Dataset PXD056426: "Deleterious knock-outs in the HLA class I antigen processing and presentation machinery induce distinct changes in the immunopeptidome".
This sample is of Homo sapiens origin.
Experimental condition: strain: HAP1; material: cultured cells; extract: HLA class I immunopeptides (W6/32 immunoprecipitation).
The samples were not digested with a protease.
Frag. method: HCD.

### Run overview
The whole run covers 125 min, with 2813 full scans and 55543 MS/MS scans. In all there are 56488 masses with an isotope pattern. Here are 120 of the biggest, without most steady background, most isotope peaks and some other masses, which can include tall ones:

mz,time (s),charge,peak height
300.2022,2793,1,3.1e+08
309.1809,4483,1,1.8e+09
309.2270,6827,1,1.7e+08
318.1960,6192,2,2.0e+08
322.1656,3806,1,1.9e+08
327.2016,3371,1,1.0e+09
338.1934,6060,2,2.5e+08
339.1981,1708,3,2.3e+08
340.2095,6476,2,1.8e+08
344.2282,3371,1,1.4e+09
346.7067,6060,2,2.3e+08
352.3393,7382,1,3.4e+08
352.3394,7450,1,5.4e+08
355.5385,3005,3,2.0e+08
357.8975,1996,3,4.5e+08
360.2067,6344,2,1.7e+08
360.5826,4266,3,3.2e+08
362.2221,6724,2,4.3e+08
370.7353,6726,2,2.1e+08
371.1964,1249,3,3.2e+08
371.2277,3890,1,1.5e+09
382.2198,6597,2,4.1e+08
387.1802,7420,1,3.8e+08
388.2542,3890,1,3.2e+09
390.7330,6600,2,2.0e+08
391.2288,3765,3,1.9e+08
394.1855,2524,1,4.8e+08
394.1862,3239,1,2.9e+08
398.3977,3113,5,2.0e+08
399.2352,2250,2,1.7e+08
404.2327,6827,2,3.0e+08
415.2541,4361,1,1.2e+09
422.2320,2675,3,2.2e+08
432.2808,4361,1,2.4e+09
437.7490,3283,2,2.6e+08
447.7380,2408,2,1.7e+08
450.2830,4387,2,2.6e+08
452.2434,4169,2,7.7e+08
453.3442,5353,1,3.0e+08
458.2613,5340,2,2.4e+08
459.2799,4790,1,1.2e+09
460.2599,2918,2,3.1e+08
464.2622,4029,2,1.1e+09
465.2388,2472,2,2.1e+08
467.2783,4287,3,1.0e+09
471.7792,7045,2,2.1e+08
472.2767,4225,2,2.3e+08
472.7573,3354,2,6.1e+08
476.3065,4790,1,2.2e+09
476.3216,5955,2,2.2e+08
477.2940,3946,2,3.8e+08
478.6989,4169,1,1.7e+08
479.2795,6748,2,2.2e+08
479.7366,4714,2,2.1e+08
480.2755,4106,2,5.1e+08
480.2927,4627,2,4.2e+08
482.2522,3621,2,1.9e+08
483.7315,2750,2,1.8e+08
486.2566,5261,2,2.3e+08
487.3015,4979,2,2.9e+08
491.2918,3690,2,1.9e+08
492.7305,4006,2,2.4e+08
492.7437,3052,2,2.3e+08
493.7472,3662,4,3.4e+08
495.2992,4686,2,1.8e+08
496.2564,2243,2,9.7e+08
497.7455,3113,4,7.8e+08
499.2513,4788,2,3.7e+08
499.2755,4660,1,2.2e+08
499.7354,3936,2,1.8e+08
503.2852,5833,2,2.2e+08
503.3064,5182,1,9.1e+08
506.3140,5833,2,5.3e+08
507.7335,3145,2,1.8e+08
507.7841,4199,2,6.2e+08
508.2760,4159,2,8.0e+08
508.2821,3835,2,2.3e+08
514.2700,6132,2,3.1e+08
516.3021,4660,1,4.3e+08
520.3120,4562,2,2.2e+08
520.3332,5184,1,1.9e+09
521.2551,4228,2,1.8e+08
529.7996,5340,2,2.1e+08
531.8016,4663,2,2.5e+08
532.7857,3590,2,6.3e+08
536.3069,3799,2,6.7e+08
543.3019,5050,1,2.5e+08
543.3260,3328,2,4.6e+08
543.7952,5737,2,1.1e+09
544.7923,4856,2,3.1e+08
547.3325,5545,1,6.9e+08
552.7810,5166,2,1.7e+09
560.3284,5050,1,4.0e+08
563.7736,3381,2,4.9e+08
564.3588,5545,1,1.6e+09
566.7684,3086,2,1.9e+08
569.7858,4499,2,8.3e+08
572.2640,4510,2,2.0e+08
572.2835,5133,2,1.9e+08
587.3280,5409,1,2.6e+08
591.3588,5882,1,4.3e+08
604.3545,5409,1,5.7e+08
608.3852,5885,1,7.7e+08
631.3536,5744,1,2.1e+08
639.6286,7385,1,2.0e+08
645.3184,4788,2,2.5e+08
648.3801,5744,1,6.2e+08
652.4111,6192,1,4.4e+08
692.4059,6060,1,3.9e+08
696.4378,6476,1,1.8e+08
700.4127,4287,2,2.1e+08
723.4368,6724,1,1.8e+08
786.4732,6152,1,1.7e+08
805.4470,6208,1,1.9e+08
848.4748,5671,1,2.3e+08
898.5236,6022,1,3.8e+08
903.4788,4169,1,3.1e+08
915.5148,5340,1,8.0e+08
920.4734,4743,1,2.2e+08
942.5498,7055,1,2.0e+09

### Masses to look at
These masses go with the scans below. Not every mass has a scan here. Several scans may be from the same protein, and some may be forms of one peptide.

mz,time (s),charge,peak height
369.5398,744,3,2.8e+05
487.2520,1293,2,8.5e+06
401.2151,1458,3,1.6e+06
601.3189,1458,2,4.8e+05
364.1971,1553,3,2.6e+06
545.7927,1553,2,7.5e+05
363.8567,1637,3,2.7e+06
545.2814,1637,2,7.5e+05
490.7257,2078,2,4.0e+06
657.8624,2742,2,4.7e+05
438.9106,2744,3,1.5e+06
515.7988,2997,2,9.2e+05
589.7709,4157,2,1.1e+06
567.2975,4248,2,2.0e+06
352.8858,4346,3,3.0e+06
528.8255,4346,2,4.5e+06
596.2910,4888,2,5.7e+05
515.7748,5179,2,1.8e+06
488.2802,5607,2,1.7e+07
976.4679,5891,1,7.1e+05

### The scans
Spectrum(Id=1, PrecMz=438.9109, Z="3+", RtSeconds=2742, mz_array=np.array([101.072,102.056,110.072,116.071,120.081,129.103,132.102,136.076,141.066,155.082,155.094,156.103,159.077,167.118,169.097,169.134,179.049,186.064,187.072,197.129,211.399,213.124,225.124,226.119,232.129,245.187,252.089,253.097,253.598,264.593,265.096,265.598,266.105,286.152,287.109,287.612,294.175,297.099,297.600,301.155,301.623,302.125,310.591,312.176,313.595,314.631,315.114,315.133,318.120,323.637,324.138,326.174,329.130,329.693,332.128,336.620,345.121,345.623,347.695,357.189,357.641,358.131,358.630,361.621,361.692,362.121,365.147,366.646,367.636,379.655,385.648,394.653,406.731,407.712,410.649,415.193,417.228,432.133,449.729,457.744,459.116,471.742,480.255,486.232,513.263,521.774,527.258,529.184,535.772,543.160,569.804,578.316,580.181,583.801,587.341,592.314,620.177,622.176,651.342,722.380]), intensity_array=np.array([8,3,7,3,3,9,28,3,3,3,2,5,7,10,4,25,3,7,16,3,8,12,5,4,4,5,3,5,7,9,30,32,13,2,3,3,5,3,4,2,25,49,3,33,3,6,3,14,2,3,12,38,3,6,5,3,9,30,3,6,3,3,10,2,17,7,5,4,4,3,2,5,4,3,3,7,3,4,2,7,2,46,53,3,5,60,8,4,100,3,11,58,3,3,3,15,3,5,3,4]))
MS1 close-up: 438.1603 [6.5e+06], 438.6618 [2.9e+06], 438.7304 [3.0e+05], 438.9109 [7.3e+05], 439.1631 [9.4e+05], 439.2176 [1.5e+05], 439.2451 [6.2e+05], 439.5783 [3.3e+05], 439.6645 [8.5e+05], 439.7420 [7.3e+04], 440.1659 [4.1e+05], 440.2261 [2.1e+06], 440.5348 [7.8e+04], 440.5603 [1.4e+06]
Peak annotations: 535.772 = b9++; 471.742 = b8++; 132.102 = y1; 592.314 = b10++; 527.258 = b9-NH3++; 101.072 = immonium Q; 415.193 = b3; 357.189 = b6++; 245.187 = y2; 102.056 = immonium E; 407.712 = b7++; 486.232 = b4; 583.801 = b10-NH3++; 286.152 = b2
Top candidate: REEAARTQQLL
Conf.: 0.99
Protein: Ubiquinol-cytochrome-c reductase complex assembly factor 3 (UQCC3, Q6UW78)

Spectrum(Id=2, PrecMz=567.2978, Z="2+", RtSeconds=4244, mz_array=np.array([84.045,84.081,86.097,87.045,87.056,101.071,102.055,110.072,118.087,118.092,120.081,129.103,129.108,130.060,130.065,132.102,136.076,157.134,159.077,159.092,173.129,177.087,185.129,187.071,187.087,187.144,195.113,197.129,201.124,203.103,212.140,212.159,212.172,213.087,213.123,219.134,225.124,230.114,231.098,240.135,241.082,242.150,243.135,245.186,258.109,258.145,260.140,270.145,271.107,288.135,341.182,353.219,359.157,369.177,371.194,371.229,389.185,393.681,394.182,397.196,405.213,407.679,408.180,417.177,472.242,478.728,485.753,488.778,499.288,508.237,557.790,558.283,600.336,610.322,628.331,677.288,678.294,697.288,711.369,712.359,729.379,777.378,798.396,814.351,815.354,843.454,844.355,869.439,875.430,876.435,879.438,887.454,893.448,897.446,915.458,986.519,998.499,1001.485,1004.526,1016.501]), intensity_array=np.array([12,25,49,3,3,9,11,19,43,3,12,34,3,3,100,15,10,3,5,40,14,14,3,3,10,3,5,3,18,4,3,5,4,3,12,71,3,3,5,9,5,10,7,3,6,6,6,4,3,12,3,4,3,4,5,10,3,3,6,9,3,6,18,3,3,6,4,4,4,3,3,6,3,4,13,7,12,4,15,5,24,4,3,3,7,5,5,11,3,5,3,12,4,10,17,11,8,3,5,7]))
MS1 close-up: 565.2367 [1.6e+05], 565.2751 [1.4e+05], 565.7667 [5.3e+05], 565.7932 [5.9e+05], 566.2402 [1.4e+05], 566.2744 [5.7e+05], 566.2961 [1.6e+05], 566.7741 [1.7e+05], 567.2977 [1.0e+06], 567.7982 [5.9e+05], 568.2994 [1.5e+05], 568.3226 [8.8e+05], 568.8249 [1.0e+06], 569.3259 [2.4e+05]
Peak annotations: 219.134 = y2; 86.097 = immonium L/I; 118.087 = y1; 159.092 = immonium W; 84.081 = immonium K-NH3; 729.379 = b6; 201.124 = y2-H2O; 915.458 = b7; 711.369 = b6-H2O; 628.331 = b5; 84.045 = immonium E-H2O; 102.055 = immonium E; 371.229 = b3; 897.446 = b7-H2O; 240.135 = b2-H2O; 101.071 = immonium Q; 998.499 = b8-H2O; 1016.501 = b8; 258.145 = b2; 371.194 = internal EIQ; 499.288 = b4; 610.322 = b5-H2O; 353.219 = b3-H2O; 417.177 = internal ETW; 472.242 = internal IQET; 359.157 = internal QET; 600.336 = a5; 405.213 = y3; 389.185 = internal TWT
Top candidate: KEIQETWTV
Conf.: 0.99
Protein: Treslin (TICRR, Q7Z2Z1)

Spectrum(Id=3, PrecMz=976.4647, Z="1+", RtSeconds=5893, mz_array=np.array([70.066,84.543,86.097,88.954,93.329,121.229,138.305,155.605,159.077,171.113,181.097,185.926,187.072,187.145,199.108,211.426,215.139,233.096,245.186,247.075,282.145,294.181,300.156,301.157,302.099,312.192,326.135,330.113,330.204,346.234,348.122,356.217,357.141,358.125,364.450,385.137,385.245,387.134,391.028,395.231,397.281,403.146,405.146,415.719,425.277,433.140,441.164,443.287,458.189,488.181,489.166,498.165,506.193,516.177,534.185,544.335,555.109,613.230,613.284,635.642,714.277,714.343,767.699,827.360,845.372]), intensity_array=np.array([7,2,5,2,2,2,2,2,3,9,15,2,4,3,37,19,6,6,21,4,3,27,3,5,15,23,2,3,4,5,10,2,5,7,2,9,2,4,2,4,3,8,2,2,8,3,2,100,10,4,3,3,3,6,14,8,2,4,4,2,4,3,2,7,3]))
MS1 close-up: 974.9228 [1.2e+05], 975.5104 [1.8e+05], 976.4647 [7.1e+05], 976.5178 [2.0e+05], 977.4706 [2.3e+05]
Peak annotations: 443.287 = y4; 199.108 = internal TP; 294.181 = internal PTL-H2O; 312.192 = internal PTL; 245.186 = y2; 302.099 = b3; 181.097 = internal TP-H2O; 534.185 = b5; 348.122 = internal DMT; 171.113 = internal TP-CO; 544.335 = y5; 425.277 = y4-H2O; 70.066 = immonium P; 827.360 = b8-H2O; 516.177 = b5-H2O; 233.096 = internal MT; 215.139 = internal TL; 346.234 = y3; 86.097 = immonium L/I; 613.230 = b6-H2O; 714.277 = b7-H2O; 187.072 = b2; 247.075 = internal DM; 330.113 = internal DMT-H2O; 506.193 = a5; 282.145 = internal TPT-H2O; 187.145 = internal TL-CO; 845.372 = b8; 300.156 = internal TPT; 433.140 = b4; 159.077 = a2; 405.146 = a4
Top candidate: GEDMTPTLL
Conf.: 0.95
Protein: Negative elongation factor E (NELFE, P18615)

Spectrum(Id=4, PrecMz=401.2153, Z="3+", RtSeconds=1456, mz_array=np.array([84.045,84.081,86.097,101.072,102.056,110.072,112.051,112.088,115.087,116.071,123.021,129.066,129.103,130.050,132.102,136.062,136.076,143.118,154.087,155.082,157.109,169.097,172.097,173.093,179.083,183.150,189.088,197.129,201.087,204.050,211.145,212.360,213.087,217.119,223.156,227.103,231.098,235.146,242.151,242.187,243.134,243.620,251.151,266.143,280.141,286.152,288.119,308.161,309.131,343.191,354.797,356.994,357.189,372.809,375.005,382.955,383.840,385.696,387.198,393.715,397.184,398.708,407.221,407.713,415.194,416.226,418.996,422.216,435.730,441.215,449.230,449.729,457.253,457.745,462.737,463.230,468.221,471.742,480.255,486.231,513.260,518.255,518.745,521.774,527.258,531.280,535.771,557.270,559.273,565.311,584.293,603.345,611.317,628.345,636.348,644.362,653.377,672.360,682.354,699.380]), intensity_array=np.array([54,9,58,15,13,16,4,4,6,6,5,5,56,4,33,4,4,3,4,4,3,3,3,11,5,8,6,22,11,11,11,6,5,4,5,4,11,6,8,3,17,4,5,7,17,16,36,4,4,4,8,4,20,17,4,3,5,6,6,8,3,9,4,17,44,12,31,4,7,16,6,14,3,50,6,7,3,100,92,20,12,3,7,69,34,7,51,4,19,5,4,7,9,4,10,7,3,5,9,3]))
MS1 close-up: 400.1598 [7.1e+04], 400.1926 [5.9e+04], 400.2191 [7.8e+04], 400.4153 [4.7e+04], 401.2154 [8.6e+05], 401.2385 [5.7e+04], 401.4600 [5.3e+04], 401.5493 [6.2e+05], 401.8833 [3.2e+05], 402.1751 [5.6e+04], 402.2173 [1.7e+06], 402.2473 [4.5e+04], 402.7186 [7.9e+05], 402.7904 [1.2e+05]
Relative to scan 1, the neutral mass is about 113.09 Da lighter. Recurring here: scan 1's b2, b3, b4, b6++, b7++, b8++, b9++ and y1.
Peak annotations: 471.742 = b8++; 86.097 = immonium L/I; 84.045 = immonium E-H2O; 535.771 = b9++; 415.194 = b3; 527.258 = b9-NH3++; 132.102 = y1; 357.189 = b6++; 486.231 = b4; 243.134 = y2-NH3; 407.713 = b7++; 286.152 = b2; 101.072 = immonium Q; 102.056 = immonium E; 398.708 = b7-H2O++; 242.151 = y2-H2O; 463.230 = b8-NH3++; 462.737 = b8-H2O++; 387.198 = a3; 557.270 = b5; 628.345 = y5-NH3; 243.620 = b4++; 112.088 = immonium R-NH3; 457.253 = internal ARTQ; 699.380 = y6-NH3; 397.184 = b3-H2O; 468.221 = b4-H2O
Top candidate: REEAARTQQL
Conf.: 0.99
Protein: Ubiquinol-cytochrome-c reductase complex assembly factor 3 (UQCC3, Q6UW78)

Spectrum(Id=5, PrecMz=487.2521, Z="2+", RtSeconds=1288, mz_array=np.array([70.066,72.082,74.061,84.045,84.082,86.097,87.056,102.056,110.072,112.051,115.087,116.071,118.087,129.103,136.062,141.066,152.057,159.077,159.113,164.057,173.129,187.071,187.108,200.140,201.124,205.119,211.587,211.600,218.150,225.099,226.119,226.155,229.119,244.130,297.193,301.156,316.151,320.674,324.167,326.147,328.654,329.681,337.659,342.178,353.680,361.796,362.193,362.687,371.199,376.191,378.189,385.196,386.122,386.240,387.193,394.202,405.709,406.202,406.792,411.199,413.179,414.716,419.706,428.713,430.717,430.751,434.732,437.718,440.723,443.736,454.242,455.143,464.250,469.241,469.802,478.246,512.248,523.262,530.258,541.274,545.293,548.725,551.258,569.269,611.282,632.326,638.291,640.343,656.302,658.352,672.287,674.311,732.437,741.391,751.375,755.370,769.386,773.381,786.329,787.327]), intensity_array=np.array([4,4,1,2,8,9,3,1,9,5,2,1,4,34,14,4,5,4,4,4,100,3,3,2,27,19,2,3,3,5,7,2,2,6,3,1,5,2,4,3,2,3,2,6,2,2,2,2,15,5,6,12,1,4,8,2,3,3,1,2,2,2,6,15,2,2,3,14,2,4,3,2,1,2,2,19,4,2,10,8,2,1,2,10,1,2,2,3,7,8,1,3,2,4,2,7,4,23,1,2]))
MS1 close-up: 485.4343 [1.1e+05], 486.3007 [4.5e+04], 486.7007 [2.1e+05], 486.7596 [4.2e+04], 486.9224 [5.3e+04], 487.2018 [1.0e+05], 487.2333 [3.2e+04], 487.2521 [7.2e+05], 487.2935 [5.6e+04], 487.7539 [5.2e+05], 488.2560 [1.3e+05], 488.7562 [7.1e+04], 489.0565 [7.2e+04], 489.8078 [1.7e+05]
Peak annotations: 173.129 = a2; 201.124 = b2; 773.381 = y7; 478.246 = precursor-H2O++; 205.119 = y2; 428.713 = b8++; 385.196 = b7++; 530.258 = y5; 110.072 = immonium H; 86.097 = immonium L/I; 84.082 = immonium K-NH3; 658.352 = y6; 387.193 = y7++; 755.370 = y7-H2O; 378.189 = y7-H2O++; 342.178 = y3; 244.130 = internal DK; 419.706 = b8-H2O++; 225.099 = internal SH; 376.191 = b7-H2O++; 316.151 = b3; 512.248 = y5-H2O; 741.391 = a7; 72.082 = immonium V; 324.167 = y3-H2O; 443.736 = y8++; 118.087 = y1; 769.386 = b7; 434.732 = y8-H2O++; 640.343 = y6-H2O; 326.147 = internal TSH; 187.108 = y2-H2O; 454.242 = internal KTSH; 329.681 = y6++; 632.326 = b6; 411.199 = y4-H2O; 320.674 = y6-H2O++; 413.179 = internal TSHS; 751.375 = b7-H2O; 229.119 = internal LD; 545.293 = b5; 74.061 = immonium T
Top candidate: SLDKTSHSV
Conf.: 0.99
Protein: General transcription factor 3C polypeptide 1 (GTF3C1, Q12789)

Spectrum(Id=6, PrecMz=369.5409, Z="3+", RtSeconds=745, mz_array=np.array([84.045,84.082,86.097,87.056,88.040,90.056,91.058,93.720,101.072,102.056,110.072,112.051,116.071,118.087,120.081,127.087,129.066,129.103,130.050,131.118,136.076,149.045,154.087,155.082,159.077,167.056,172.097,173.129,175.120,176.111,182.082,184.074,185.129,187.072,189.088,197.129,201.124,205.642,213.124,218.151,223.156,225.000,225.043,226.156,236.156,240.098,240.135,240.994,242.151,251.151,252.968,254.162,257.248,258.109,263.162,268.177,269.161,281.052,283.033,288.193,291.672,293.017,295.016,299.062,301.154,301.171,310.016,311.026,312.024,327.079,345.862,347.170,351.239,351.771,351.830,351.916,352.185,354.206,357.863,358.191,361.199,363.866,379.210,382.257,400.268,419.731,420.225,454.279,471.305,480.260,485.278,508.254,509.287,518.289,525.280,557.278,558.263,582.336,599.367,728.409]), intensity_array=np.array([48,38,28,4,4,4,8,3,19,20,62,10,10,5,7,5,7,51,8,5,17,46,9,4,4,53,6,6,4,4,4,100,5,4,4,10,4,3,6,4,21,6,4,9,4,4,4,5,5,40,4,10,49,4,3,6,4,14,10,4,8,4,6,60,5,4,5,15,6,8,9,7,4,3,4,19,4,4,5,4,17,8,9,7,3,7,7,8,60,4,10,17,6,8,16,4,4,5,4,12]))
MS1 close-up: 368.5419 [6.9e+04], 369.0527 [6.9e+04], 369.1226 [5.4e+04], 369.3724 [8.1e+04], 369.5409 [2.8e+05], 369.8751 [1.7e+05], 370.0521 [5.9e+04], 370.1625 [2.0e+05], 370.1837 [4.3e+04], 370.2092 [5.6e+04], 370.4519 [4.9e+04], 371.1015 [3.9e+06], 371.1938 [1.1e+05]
Peak annotations: 110.072 = immonium H; 471.305 = y4; 84.045 = immonium E-H2O; 251.151 = b2; 84.082 = immonium K-NH3; 86.097 = immonium L/I; 223.156 = a2; 102.056 = immonium E; 101.072 = immonium Q; 508.254 = b4; 361.199 = b3-H2O; 728.409 = y6; 485.278 = y8++; 379.210 = b3; 363.866 = precursor-NH3+++; 291.672 = y5-NH3++; 454.279 = y4-NH3; 382.257 = internal PRK; 420.225 = y7-NH3++; 419.731 = y7-H2O++; 509.287 = b8++; 582.336 = y5-NH3; 599.367 = y5; 236.156 = y4++; 90.056 = y1; 480.260 = a4; 201.124 = y2-NH3; 218.151 = y2
Top candidate: HLQEQPRKA
Conf.: 0.99
Protein: Myb-binding protein 1A (MYBBP1A, Q9BQG0)

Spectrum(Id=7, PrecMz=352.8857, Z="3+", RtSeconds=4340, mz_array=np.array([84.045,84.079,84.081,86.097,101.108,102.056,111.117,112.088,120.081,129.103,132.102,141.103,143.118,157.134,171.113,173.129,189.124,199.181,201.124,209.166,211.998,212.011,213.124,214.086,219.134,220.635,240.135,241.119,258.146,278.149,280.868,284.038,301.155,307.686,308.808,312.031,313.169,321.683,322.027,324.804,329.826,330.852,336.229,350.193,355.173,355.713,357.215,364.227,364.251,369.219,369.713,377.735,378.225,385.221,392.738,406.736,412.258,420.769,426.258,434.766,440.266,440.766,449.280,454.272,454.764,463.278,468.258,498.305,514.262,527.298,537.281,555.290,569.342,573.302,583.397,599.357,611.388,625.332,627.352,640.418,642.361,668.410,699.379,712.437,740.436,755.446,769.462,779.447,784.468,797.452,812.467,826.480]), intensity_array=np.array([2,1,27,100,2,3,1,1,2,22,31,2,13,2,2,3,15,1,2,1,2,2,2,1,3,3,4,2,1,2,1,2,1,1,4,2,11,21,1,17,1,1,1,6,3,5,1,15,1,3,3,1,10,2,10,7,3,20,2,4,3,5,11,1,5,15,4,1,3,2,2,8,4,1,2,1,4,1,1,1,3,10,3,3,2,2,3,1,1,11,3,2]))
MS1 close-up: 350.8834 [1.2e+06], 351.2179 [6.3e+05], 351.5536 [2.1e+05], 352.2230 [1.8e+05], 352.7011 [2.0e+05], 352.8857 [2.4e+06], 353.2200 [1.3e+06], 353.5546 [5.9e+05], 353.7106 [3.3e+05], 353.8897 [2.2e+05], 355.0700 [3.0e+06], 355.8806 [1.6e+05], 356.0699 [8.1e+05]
Peak annotations: 86.097 = immonium L/I; 132.102 = y1; 84.081 = immonium K-NH3; 321.683 = b5++; 463.278 = b8++; 189.124 = y2; 313.169 = b5-NH3++; 378.225 = b6++; 454.764 = b8-NH3++; 240.135 = b2-H2O; 434.766 = b7++; 514.262 = internal EVER; 102.056 = immonium E; 642.361 = b5; 369.713 = b6-NH3++; 369.219 = b6-H2O++; 241.119 = b2-NH3; 755.446 = b6; 84.045 = immonium E-H2O; 171.113 = y2-H2O; 385.221 = internal VER; 426.258 = b7-NH3++; 101.108 = a1; 454.272 = b8-H2O++; 258.146 = b2; 112.088 = immonium R-NH3; 625.332 = b5-NH3; 357.215 = b3; 498.305 = internal VERI
Top candidate: KEVERILGL
Conf.: 0.99
Protein: Non-structural maintenance of chromosomes element 4 homolog A (NSMCE4A, Q9NXX6)

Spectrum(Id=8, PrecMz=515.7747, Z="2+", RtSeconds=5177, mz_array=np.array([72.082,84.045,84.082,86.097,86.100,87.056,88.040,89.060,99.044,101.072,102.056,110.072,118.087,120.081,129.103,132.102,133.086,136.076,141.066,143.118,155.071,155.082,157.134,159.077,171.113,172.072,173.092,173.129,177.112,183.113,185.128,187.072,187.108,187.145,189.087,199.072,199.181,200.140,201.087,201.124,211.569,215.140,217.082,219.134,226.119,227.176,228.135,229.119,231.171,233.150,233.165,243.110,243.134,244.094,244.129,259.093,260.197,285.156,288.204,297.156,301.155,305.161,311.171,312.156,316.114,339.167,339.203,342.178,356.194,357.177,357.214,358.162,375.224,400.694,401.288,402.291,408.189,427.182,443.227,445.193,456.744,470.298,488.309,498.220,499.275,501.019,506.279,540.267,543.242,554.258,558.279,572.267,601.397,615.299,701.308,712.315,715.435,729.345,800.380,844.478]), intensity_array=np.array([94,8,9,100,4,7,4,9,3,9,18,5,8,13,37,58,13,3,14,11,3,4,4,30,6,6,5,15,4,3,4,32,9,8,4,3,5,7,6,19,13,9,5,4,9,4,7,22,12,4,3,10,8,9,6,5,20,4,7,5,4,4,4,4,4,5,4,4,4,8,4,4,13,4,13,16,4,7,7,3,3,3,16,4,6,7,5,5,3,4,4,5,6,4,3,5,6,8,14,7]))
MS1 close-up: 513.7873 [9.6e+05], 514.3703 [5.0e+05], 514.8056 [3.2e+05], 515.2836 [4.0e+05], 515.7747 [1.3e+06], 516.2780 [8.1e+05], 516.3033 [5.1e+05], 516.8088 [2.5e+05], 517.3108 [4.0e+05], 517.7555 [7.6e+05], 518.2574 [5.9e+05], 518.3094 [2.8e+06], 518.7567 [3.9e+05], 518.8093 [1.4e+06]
Peak annotations: 86.097 = immonium L/I; 132.102 = y1; 187.072 = b2; 159.077 = a2; 260.197 = y2; 102.056 = immonium E; 488.309 = y4; 375.224 = y3; 84.082 = immonium K-NH3; 84.045 = immonium E-H2O; 357.177 = internal ENI; 844.478 = y7; 87.056 = immonium N; 715.435 = y6; 601.397 = y5; 339.167 = internal ENI-H2O; 357.214 = y3-H2O; 88.040 = immonium D; 316.114 = b3; 543.242 = b5; 470.298 = y4-H2O
Top candidate: GEENILDKL
Conf.: 0.99
Protein: Protein diaphanous homolog 2 (DIAPH2, O60879)

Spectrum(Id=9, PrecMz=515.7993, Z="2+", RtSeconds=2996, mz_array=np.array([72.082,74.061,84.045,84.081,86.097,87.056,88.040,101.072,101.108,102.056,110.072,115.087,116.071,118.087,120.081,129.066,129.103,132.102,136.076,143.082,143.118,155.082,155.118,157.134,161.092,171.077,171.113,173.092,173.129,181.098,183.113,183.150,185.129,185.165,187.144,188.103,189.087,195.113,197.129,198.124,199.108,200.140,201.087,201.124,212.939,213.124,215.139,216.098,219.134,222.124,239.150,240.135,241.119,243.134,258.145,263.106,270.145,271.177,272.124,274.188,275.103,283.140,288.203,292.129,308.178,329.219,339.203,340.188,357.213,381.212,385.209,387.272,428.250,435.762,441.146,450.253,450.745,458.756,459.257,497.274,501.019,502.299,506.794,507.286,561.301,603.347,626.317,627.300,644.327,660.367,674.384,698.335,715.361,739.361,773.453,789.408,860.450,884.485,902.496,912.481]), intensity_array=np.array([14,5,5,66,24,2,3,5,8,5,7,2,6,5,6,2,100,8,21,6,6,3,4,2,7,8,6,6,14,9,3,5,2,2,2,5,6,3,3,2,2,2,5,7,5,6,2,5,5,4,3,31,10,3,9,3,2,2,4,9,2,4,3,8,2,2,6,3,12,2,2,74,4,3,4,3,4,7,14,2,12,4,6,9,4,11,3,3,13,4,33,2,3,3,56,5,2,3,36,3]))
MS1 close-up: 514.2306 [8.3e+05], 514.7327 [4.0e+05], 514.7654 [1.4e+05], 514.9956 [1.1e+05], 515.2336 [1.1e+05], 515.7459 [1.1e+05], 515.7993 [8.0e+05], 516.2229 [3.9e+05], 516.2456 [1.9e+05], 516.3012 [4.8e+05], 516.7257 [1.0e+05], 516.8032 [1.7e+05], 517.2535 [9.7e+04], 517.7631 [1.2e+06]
Peak annotations: 387.272 = y3; 84.081 = immonium K-NH3; 773.453 = y7; 902.496 = y8; 674.384 = y6; 240.135 = b2-H2O; 86.097 = immonium L/I; 72.082 = immonium V; 644.327 = b6; 357.213 = b3; 603.347 = y5; 241.119 = b2-NH3; 258.145 = b2; 507.286 = precursor-NH3++; 101.108 = a1; 132.102 = y1; 171.113 = internal VA; 173.092 = internal AT; 506.794 = precursor-H2O++; 339.203 = b3-H2O; 143.118 = internal VA-CO; 74.061 = immonium T; 102.056 = immonium E; 84.045 = immonium E-H2O; 428.250 = b4; 502.299 = y4; 450.253 = b8++; 288.203 = y2; 340.188 = b3-NH3; 627.300 = b6-NH3; 155.082 = internal AT-H2O; 884.485 = y8-H2O; 626.317 = b6-H2O; 88.040 = immonium D; 329.219 = a3; 271.177 = y2-NH3
Top candidate: KEVATDVRL
Conf.: 0.99
Protein: Cold shock domain-containing protein E1 (CSDE1, O75534)

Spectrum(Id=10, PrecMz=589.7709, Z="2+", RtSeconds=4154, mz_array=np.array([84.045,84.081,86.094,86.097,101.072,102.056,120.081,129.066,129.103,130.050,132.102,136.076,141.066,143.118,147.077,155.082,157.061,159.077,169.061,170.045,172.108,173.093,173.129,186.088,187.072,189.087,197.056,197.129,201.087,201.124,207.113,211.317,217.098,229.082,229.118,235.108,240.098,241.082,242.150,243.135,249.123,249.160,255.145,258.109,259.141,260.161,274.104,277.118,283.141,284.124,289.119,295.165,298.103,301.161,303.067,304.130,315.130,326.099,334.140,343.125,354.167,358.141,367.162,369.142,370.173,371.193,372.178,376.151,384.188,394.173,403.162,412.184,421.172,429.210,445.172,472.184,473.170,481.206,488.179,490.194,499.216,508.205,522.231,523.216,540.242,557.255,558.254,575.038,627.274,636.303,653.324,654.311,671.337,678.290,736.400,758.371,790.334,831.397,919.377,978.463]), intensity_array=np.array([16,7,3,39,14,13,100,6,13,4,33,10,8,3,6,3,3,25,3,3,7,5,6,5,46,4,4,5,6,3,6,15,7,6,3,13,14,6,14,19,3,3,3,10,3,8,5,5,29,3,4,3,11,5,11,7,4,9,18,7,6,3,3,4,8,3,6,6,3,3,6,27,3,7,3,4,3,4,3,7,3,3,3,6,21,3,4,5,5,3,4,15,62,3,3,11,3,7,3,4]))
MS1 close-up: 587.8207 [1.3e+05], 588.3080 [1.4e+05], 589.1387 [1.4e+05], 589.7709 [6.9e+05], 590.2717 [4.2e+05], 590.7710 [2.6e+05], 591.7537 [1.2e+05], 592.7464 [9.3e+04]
Peak annotations: 120.081 = immonium F; 671.337 = y6; 187.072 = b2; 86.097 = immonium L/I; 132.102 = y1; 283.141 = internal PGQ; 412.184 = internal PGQE; 159.077 = a2; 540.242 = internal PGQEQ; 243.135 = y2-NH3; 334.140 = b3; 84.045 = immonium E-H2O; 654.311 = y6-NH3; 101.072 = immonium Q; 240.098 = internal QE-H2O; 242.150 = y2-H2O; 102.056 = immonium E; 235.108 = internal FS; 758.371 = y7; 258.109 = internal QE; 260.161 = y2; 370.173 = internal SPGQ; 217.098 = internal FS-H2O; 490.194 = b5-H2O; 403.162 = b4-H2O; 372.178 = y3-NH3; 207.113 = internal FS-CO; 186.088 = internal GQ; 277.118 = internal EF; 315.130 = internal GQE; 653.324 = y6-H2O; 371.193 = y3-H2O; 155.082 = internal PG; 421.172 = b4; 790.334 = b8; 169.061 = b2-H2O; 508.205 = b5; 557.255 = y5-NH3; 249.123 = internal EF-CO; 919.377 = b9
Top candidate: GEFSSPGQEQL
Conf.: 0.99
Protein: General transcription factor 3C polypeptide 1 (GTF3C1, Q12789)

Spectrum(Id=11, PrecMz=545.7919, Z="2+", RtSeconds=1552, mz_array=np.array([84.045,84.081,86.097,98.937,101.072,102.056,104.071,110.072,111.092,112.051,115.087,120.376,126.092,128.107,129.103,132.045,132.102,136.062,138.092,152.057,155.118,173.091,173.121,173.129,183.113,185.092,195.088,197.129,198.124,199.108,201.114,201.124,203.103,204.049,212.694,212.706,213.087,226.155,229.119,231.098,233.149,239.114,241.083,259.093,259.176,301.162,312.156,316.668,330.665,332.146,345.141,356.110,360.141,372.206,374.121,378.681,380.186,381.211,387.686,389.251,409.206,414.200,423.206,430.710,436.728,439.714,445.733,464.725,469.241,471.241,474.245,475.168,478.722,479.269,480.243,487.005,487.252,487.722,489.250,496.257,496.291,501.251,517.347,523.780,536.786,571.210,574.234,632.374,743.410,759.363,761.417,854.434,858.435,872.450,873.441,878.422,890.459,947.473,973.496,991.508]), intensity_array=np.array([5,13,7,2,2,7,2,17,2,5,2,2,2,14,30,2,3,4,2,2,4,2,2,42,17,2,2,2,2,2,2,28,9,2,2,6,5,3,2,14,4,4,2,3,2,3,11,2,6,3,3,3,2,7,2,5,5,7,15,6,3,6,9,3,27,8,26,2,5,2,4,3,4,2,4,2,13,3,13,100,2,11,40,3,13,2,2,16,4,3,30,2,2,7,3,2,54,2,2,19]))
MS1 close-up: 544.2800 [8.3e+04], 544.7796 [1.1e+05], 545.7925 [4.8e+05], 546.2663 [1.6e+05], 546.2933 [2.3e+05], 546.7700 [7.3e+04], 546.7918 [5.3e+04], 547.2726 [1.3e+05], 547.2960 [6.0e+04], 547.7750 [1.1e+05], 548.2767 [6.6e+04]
Peak annotations: 496.257 = y8++; 890.459 = y7; 173.129 = a2; 517.347 = y4; 761.417 = y6; 201.124 = b2; 436.728 = y7-H2O++; 445.733 = y7++; 991.508 = y8; 183.113 = b2-H2O; 632.374 = y5; 231.098 = internal TE; 84.081 = immonium K-NH3; 487.252 = y8-H2O++; 536.786 = precursor-H2O++; 312.156 = b3-H2O; 203.103 = internal TE-CO; 102.056 = immonium E; 381.211 = y6++; 86.097 = immonium L/I; 872.450 = y7-H2O; 372.206 = y6-H2O++; 389.251 = y3; 84.045 = immonium E-H2O; 213.087 = internal TE-H2O; 743.410 = y6-H2O; 480.243 = b8++; 233.149 = y2; 356.110 = internal EED-H2O; 259.093 = internal EE; 475.168 = internal TEED; 873.441 = y7-NH3; 132.102 = y1; 241.083 = internal EE-H2O; 858.435 = b7; 259.176 = y4++; 973.496 = y8-H2O; 574.234 = b5; 360.141 = internal TEE; 471.241 = b8-H2O++; 374.121 = internal EED
Top candidate: VTEEDKRTL
Conf.: 0.99
Protein: Eukaryotic initiation factor 4A-I (EIF4A1, P60842)

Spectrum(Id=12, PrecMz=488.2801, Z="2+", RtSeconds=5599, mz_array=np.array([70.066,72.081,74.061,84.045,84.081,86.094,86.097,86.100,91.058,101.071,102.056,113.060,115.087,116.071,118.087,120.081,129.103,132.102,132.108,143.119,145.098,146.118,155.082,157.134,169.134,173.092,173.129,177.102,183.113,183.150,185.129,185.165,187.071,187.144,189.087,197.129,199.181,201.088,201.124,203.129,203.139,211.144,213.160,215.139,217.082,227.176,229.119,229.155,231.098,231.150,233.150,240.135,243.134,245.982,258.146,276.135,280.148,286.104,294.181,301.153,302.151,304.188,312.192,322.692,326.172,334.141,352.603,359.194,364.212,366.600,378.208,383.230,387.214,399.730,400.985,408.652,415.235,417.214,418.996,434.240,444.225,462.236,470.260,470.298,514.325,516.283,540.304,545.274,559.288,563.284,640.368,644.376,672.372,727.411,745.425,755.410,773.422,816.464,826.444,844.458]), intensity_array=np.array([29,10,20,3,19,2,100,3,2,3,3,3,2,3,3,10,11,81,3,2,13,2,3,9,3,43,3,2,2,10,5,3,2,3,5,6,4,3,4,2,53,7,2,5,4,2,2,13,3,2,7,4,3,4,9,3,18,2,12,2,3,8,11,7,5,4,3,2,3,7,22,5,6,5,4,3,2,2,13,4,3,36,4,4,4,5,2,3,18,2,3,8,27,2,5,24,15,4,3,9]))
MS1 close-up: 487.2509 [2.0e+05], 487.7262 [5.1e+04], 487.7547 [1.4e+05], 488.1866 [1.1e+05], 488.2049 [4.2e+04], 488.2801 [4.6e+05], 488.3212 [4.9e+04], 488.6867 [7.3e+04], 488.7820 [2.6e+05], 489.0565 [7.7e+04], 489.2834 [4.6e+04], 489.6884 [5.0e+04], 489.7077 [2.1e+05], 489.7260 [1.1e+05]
Peak annotations: 86.097 = immonium L/I; 132.102 = y1; 203.139 = y2; 173.092 = internal TA; 462.236 = b4; 70.066 = immonium P; 672.372 = b6; 755.410 = b7-H2O; 378.208 = b7-H2O++; 74.061 = immonium T; 84.081 = immonium K-NH3; 559.288 = b5; 280.148 = b5++; 773.422 = b7; 145.098 = internal TA-CO; 294.181 = internal PIT-H2O; 312.192 = internal PIT; 120.081 = immonium F; 183.150 = internal PI-CO; 844.458 = b8; 258.146 = b2; 644.376 = a6; 304.188 = y3; 211.144 = internal PI; 387.214 = b7++; 197.129 = internal IT-H2O; 185.129 = y2-H2O; 745.425 = a7; 383.230 = internal PITA; 215.139 = internal IT; 514.325 = y5; 334.141 = internal EGF; 434.240 = a4; 240.135 = b2-H2O; 816.464 = a8; 102.056 = immonium E; 187.144 = internal IT-CO; 155.082 = internal TA-H2O; 826.444 = b8-H2O; 444.225 = b4-H2O; 302.151 = internal GFP; 84.045 = immonium E-H2O; 187.071 = internal EG; 415.235 = internal GFPI
Top candidate: KEGFPITAI
Conf.: 0.85
Also possible: KEGFPITAL (0.15)
Protein: Cyclin-dependent kinase 12 (CDK12, Q9NYV4) (or a close relative)

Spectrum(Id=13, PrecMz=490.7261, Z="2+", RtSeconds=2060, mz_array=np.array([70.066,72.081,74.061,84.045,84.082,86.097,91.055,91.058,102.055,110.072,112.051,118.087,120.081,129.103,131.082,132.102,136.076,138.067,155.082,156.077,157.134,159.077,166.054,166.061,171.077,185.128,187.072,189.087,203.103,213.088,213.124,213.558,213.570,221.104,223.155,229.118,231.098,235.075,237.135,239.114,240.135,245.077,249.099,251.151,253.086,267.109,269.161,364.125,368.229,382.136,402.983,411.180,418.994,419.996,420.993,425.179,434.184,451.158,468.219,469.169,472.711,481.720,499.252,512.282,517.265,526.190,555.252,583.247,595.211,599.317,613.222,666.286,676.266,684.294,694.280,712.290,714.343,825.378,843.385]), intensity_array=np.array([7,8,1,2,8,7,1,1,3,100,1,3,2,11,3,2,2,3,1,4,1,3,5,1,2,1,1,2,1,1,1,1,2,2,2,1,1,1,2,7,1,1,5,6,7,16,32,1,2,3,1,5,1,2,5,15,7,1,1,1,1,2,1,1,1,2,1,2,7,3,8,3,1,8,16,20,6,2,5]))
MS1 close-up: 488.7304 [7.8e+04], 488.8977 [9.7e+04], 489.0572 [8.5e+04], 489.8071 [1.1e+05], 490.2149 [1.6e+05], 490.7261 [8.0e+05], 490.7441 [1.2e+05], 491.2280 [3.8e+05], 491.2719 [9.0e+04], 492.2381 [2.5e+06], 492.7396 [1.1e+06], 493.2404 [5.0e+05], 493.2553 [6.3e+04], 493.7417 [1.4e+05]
Peak annotations: 110.072 = immonium H; 269.161 = y2; 712.290 = b7; 694.280 = b7-H2O; 267.109 = b2; 425.179 = b8++; 613.222 = b6; 72.081 = immonium V; 684.294 = a7; 239.114 = a2; 86.097 = immonium L/I; 595.211 = b6-H2O; 714.343 = y7; 251.151 = y2-H2O; 249.099 = b2-H2O; 843.385 = y8; 102.055 = immonium E; 382.136 = b3; 599.317 = y6; 526.190 = b5; 84.045 = immonium E-H2O; 237.135 = internal VH; 368.229 = y3; 132.102 = y1; 825.378 = y8-H2O; 481.720 = precursor-H2O++; 364.125 = b3-H2O; 469.169 = b4; 245.077 = internal ED; 512.282 = y5; 451.158 = b4-H2O
Top candidate: HEDSGSVHL
Conf.: 0.99
Protein: Putative homeobox protein Meis3-like 1 (MEIS3P1, A6NDR6) (or a close relative)

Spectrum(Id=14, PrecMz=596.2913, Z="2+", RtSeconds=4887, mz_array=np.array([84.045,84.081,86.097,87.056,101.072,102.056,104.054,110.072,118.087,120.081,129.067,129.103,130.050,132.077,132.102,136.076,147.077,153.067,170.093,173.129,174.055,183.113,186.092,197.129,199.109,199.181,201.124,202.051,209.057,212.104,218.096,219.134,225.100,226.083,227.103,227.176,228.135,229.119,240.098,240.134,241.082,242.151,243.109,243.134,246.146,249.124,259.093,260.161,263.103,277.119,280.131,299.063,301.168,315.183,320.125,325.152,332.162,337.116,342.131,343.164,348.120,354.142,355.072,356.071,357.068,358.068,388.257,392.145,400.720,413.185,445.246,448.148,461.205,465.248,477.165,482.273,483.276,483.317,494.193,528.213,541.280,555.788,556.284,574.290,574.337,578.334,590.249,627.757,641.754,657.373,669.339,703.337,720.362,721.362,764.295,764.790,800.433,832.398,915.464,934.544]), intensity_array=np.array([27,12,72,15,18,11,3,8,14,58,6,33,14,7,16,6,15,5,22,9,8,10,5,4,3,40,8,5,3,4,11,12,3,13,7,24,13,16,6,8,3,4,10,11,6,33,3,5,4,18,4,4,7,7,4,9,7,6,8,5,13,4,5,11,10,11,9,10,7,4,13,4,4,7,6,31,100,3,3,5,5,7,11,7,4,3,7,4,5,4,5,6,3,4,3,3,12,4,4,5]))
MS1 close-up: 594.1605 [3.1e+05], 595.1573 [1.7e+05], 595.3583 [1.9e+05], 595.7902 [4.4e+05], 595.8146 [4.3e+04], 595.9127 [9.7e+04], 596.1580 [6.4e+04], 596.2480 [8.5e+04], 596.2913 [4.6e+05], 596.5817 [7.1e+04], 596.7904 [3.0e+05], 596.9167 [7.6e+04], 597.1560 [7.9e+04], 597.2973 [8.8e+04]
Peak annotations: 86.097 = immonium L/I; 120.081 = immonium F; 249.124 = a2; 84.045 = immonium E-H2O; 101.072 = immonium Q; 277.119 = b2; 132.102 = y1; 800.433 = y6; 84.081 = immonium K-NH3; 243.134 = y2-NH3; 102.056 = immonium E; 392.145 = b3; 388.257 = y3; 342.131 = internal EDP; 400.720 = y6++; 669.339 = internal PEWKQ; 541.280 = internal PEWK; 528.213 = internal DPEW; 260.161 = y2; 413.185 = internal PEW; 574.337 = y4; 242.151 = y2-H2O; 915.464 = y7
Top candidate: FEDPEWKQL
Conf.: 0.99
Protein: Myb-binding protein 1A (MYBBP1A, Q9BQG0)

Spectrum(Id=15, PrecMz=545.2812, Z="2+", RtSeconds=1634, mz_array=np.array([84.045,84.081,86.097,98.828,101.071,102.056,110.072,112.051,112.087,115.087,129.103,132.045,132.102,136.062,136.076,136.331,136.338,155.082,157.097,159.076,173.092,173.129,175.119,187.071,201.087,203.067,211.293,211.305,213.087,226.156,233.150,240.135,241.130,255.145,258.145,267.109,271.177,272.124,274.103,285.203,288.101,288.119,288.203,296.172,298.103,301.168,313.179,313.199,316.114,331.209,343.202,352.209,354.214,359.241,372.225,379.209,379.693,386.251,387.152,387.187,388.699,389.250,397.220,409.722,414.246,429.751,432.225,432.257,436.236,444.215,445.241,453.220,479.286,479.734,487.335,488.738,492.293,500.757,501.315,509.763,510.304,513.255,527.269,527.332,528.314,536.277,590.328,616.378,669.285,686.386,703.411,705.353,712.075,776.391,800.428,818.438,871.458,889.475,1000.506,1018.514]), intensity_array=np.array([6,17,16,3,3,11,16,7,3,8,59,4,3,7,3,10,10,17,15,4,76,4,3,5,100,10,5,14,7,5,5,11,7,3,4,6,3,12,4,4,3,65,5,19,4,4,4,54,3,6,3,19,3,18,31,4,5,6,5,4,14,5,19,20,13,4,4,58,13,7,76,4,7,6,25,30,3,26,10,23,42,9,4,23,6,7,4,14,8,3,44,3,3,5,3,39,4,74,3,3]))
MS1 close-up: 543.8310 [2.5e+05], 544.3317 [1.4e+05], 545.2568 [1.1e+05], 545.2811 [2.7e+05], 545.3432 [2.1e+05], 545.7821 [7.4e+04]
Peak annotations: 201.087 = b2; 445.241 = y8++; 173.092 = a2; 889.475 = y8; 703.411 = y6; 818.438 = y7; 500.757 = y9-H2O++; 487.335 = y4; 509.763 = y9++; 409.722 = y7++; 352.209 = y6++; 359.241 = y3; 84.081 = immonium K-NH3; 86.097 = immonium L/I; 616.378 = y5; 436.236 = y8-H2O++; 272.124 = b3; 102.056 = immonium E; 240.135 = internal EK-H2O; 203.067 = internal DS; 536.277 = precursor-H2O++; 479.734 = b9++; 84.045 = immonium E-H2O; 187.071 = internal AD; 387.152 = b4; 288.203 = y2; 871.458 = y8-H2O; 258.145 = internal EK; 274.103 = internal ADS; 159.076 = internal AD-CO; 298.103 = internal EAD-H2O; 1018.514 = y9; 316.114 = internal EAD; 686.386 = y6-NH3; 271.177 = y2-NH3; 800.428 = y7-H2O; 132.102 = y1; 112.087 = immonium R-NH3; 1000.506 = y9-H2O; 343.202 = y6-H2O++
Top candidate: AEADSEKARL
Conf.: 0.99
Protein: Outer dense fiber protein 2 (ODF2, Q5BJF6)

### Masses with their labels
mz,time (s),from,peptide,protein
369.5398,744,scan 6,HLQEQPRKA,MYBBP1A
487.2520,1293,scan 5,SLDKTSHSV,GTF3C1
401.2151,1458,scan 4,REEAARTQQL,UQCC3
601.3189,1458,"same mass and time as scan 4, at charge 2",REEAARTQQL,UQCC3
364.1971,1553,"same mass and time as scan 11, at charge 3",VTEEDKRTL,EIF4A1
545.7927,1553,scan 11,VTEEDKRTL,EIF4A1
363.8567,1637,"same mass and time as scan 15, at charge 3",AEADSEKARL,ODF2
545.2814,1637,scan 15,AEADSEKARL,ODF2
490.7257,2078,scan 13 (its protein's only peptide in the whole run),HEDSGSVHL,MEIS3P1 (or a close relative) (rests on one peptide)
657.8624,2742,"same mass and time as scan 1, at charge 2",REEAARTQQLL,UQCC3
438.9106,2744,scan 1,REEAARTQQLL,UQCC3
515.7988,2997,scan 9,KEVATDVRL,CSDE1
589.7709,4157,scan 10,GEFSSPGQEQL,GTF3C1
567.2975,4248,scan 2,KEIQETWTV,TICRR
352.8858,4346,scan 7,KEVERILGL,NSMCE4A
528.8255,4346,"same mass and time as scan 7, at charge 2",KEVERILGL,NSMCE4A
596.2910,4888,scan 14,FEDPEWKQL,MYBBP1A
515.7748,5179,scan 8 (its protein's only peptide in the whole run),GEENILDKL,DIAPH2 (rests on one peptide)
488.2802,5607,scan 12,KEGFPITAI,CDK12 (or a close relative)
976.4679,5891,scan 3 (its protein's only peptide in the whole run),GEDMTPTLL,NELFE (rests on one peptide)

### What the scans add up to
- Scans 1 and 4: 2 peptides of Ubiquinol-cytochrome-c reductase complex assembly factor 3 (UQCC3, Q6UW78). These scans cover residues 50-60 of its 93 residues.
- Scans 5 and 10: 2 peptides of General transcription factor 3C polypeptide 1 (GTF3C1, Q12789). These scans cover residues 1308-1316 and 1933-1943 of its 2109 residues.
- Scans 6 and 14: 2 peptides of Myb-binding protein 1A (MYBBP1A, Q9BQG0). These scans cover residues 172-180 and 1047-1055 of its 1328 residues.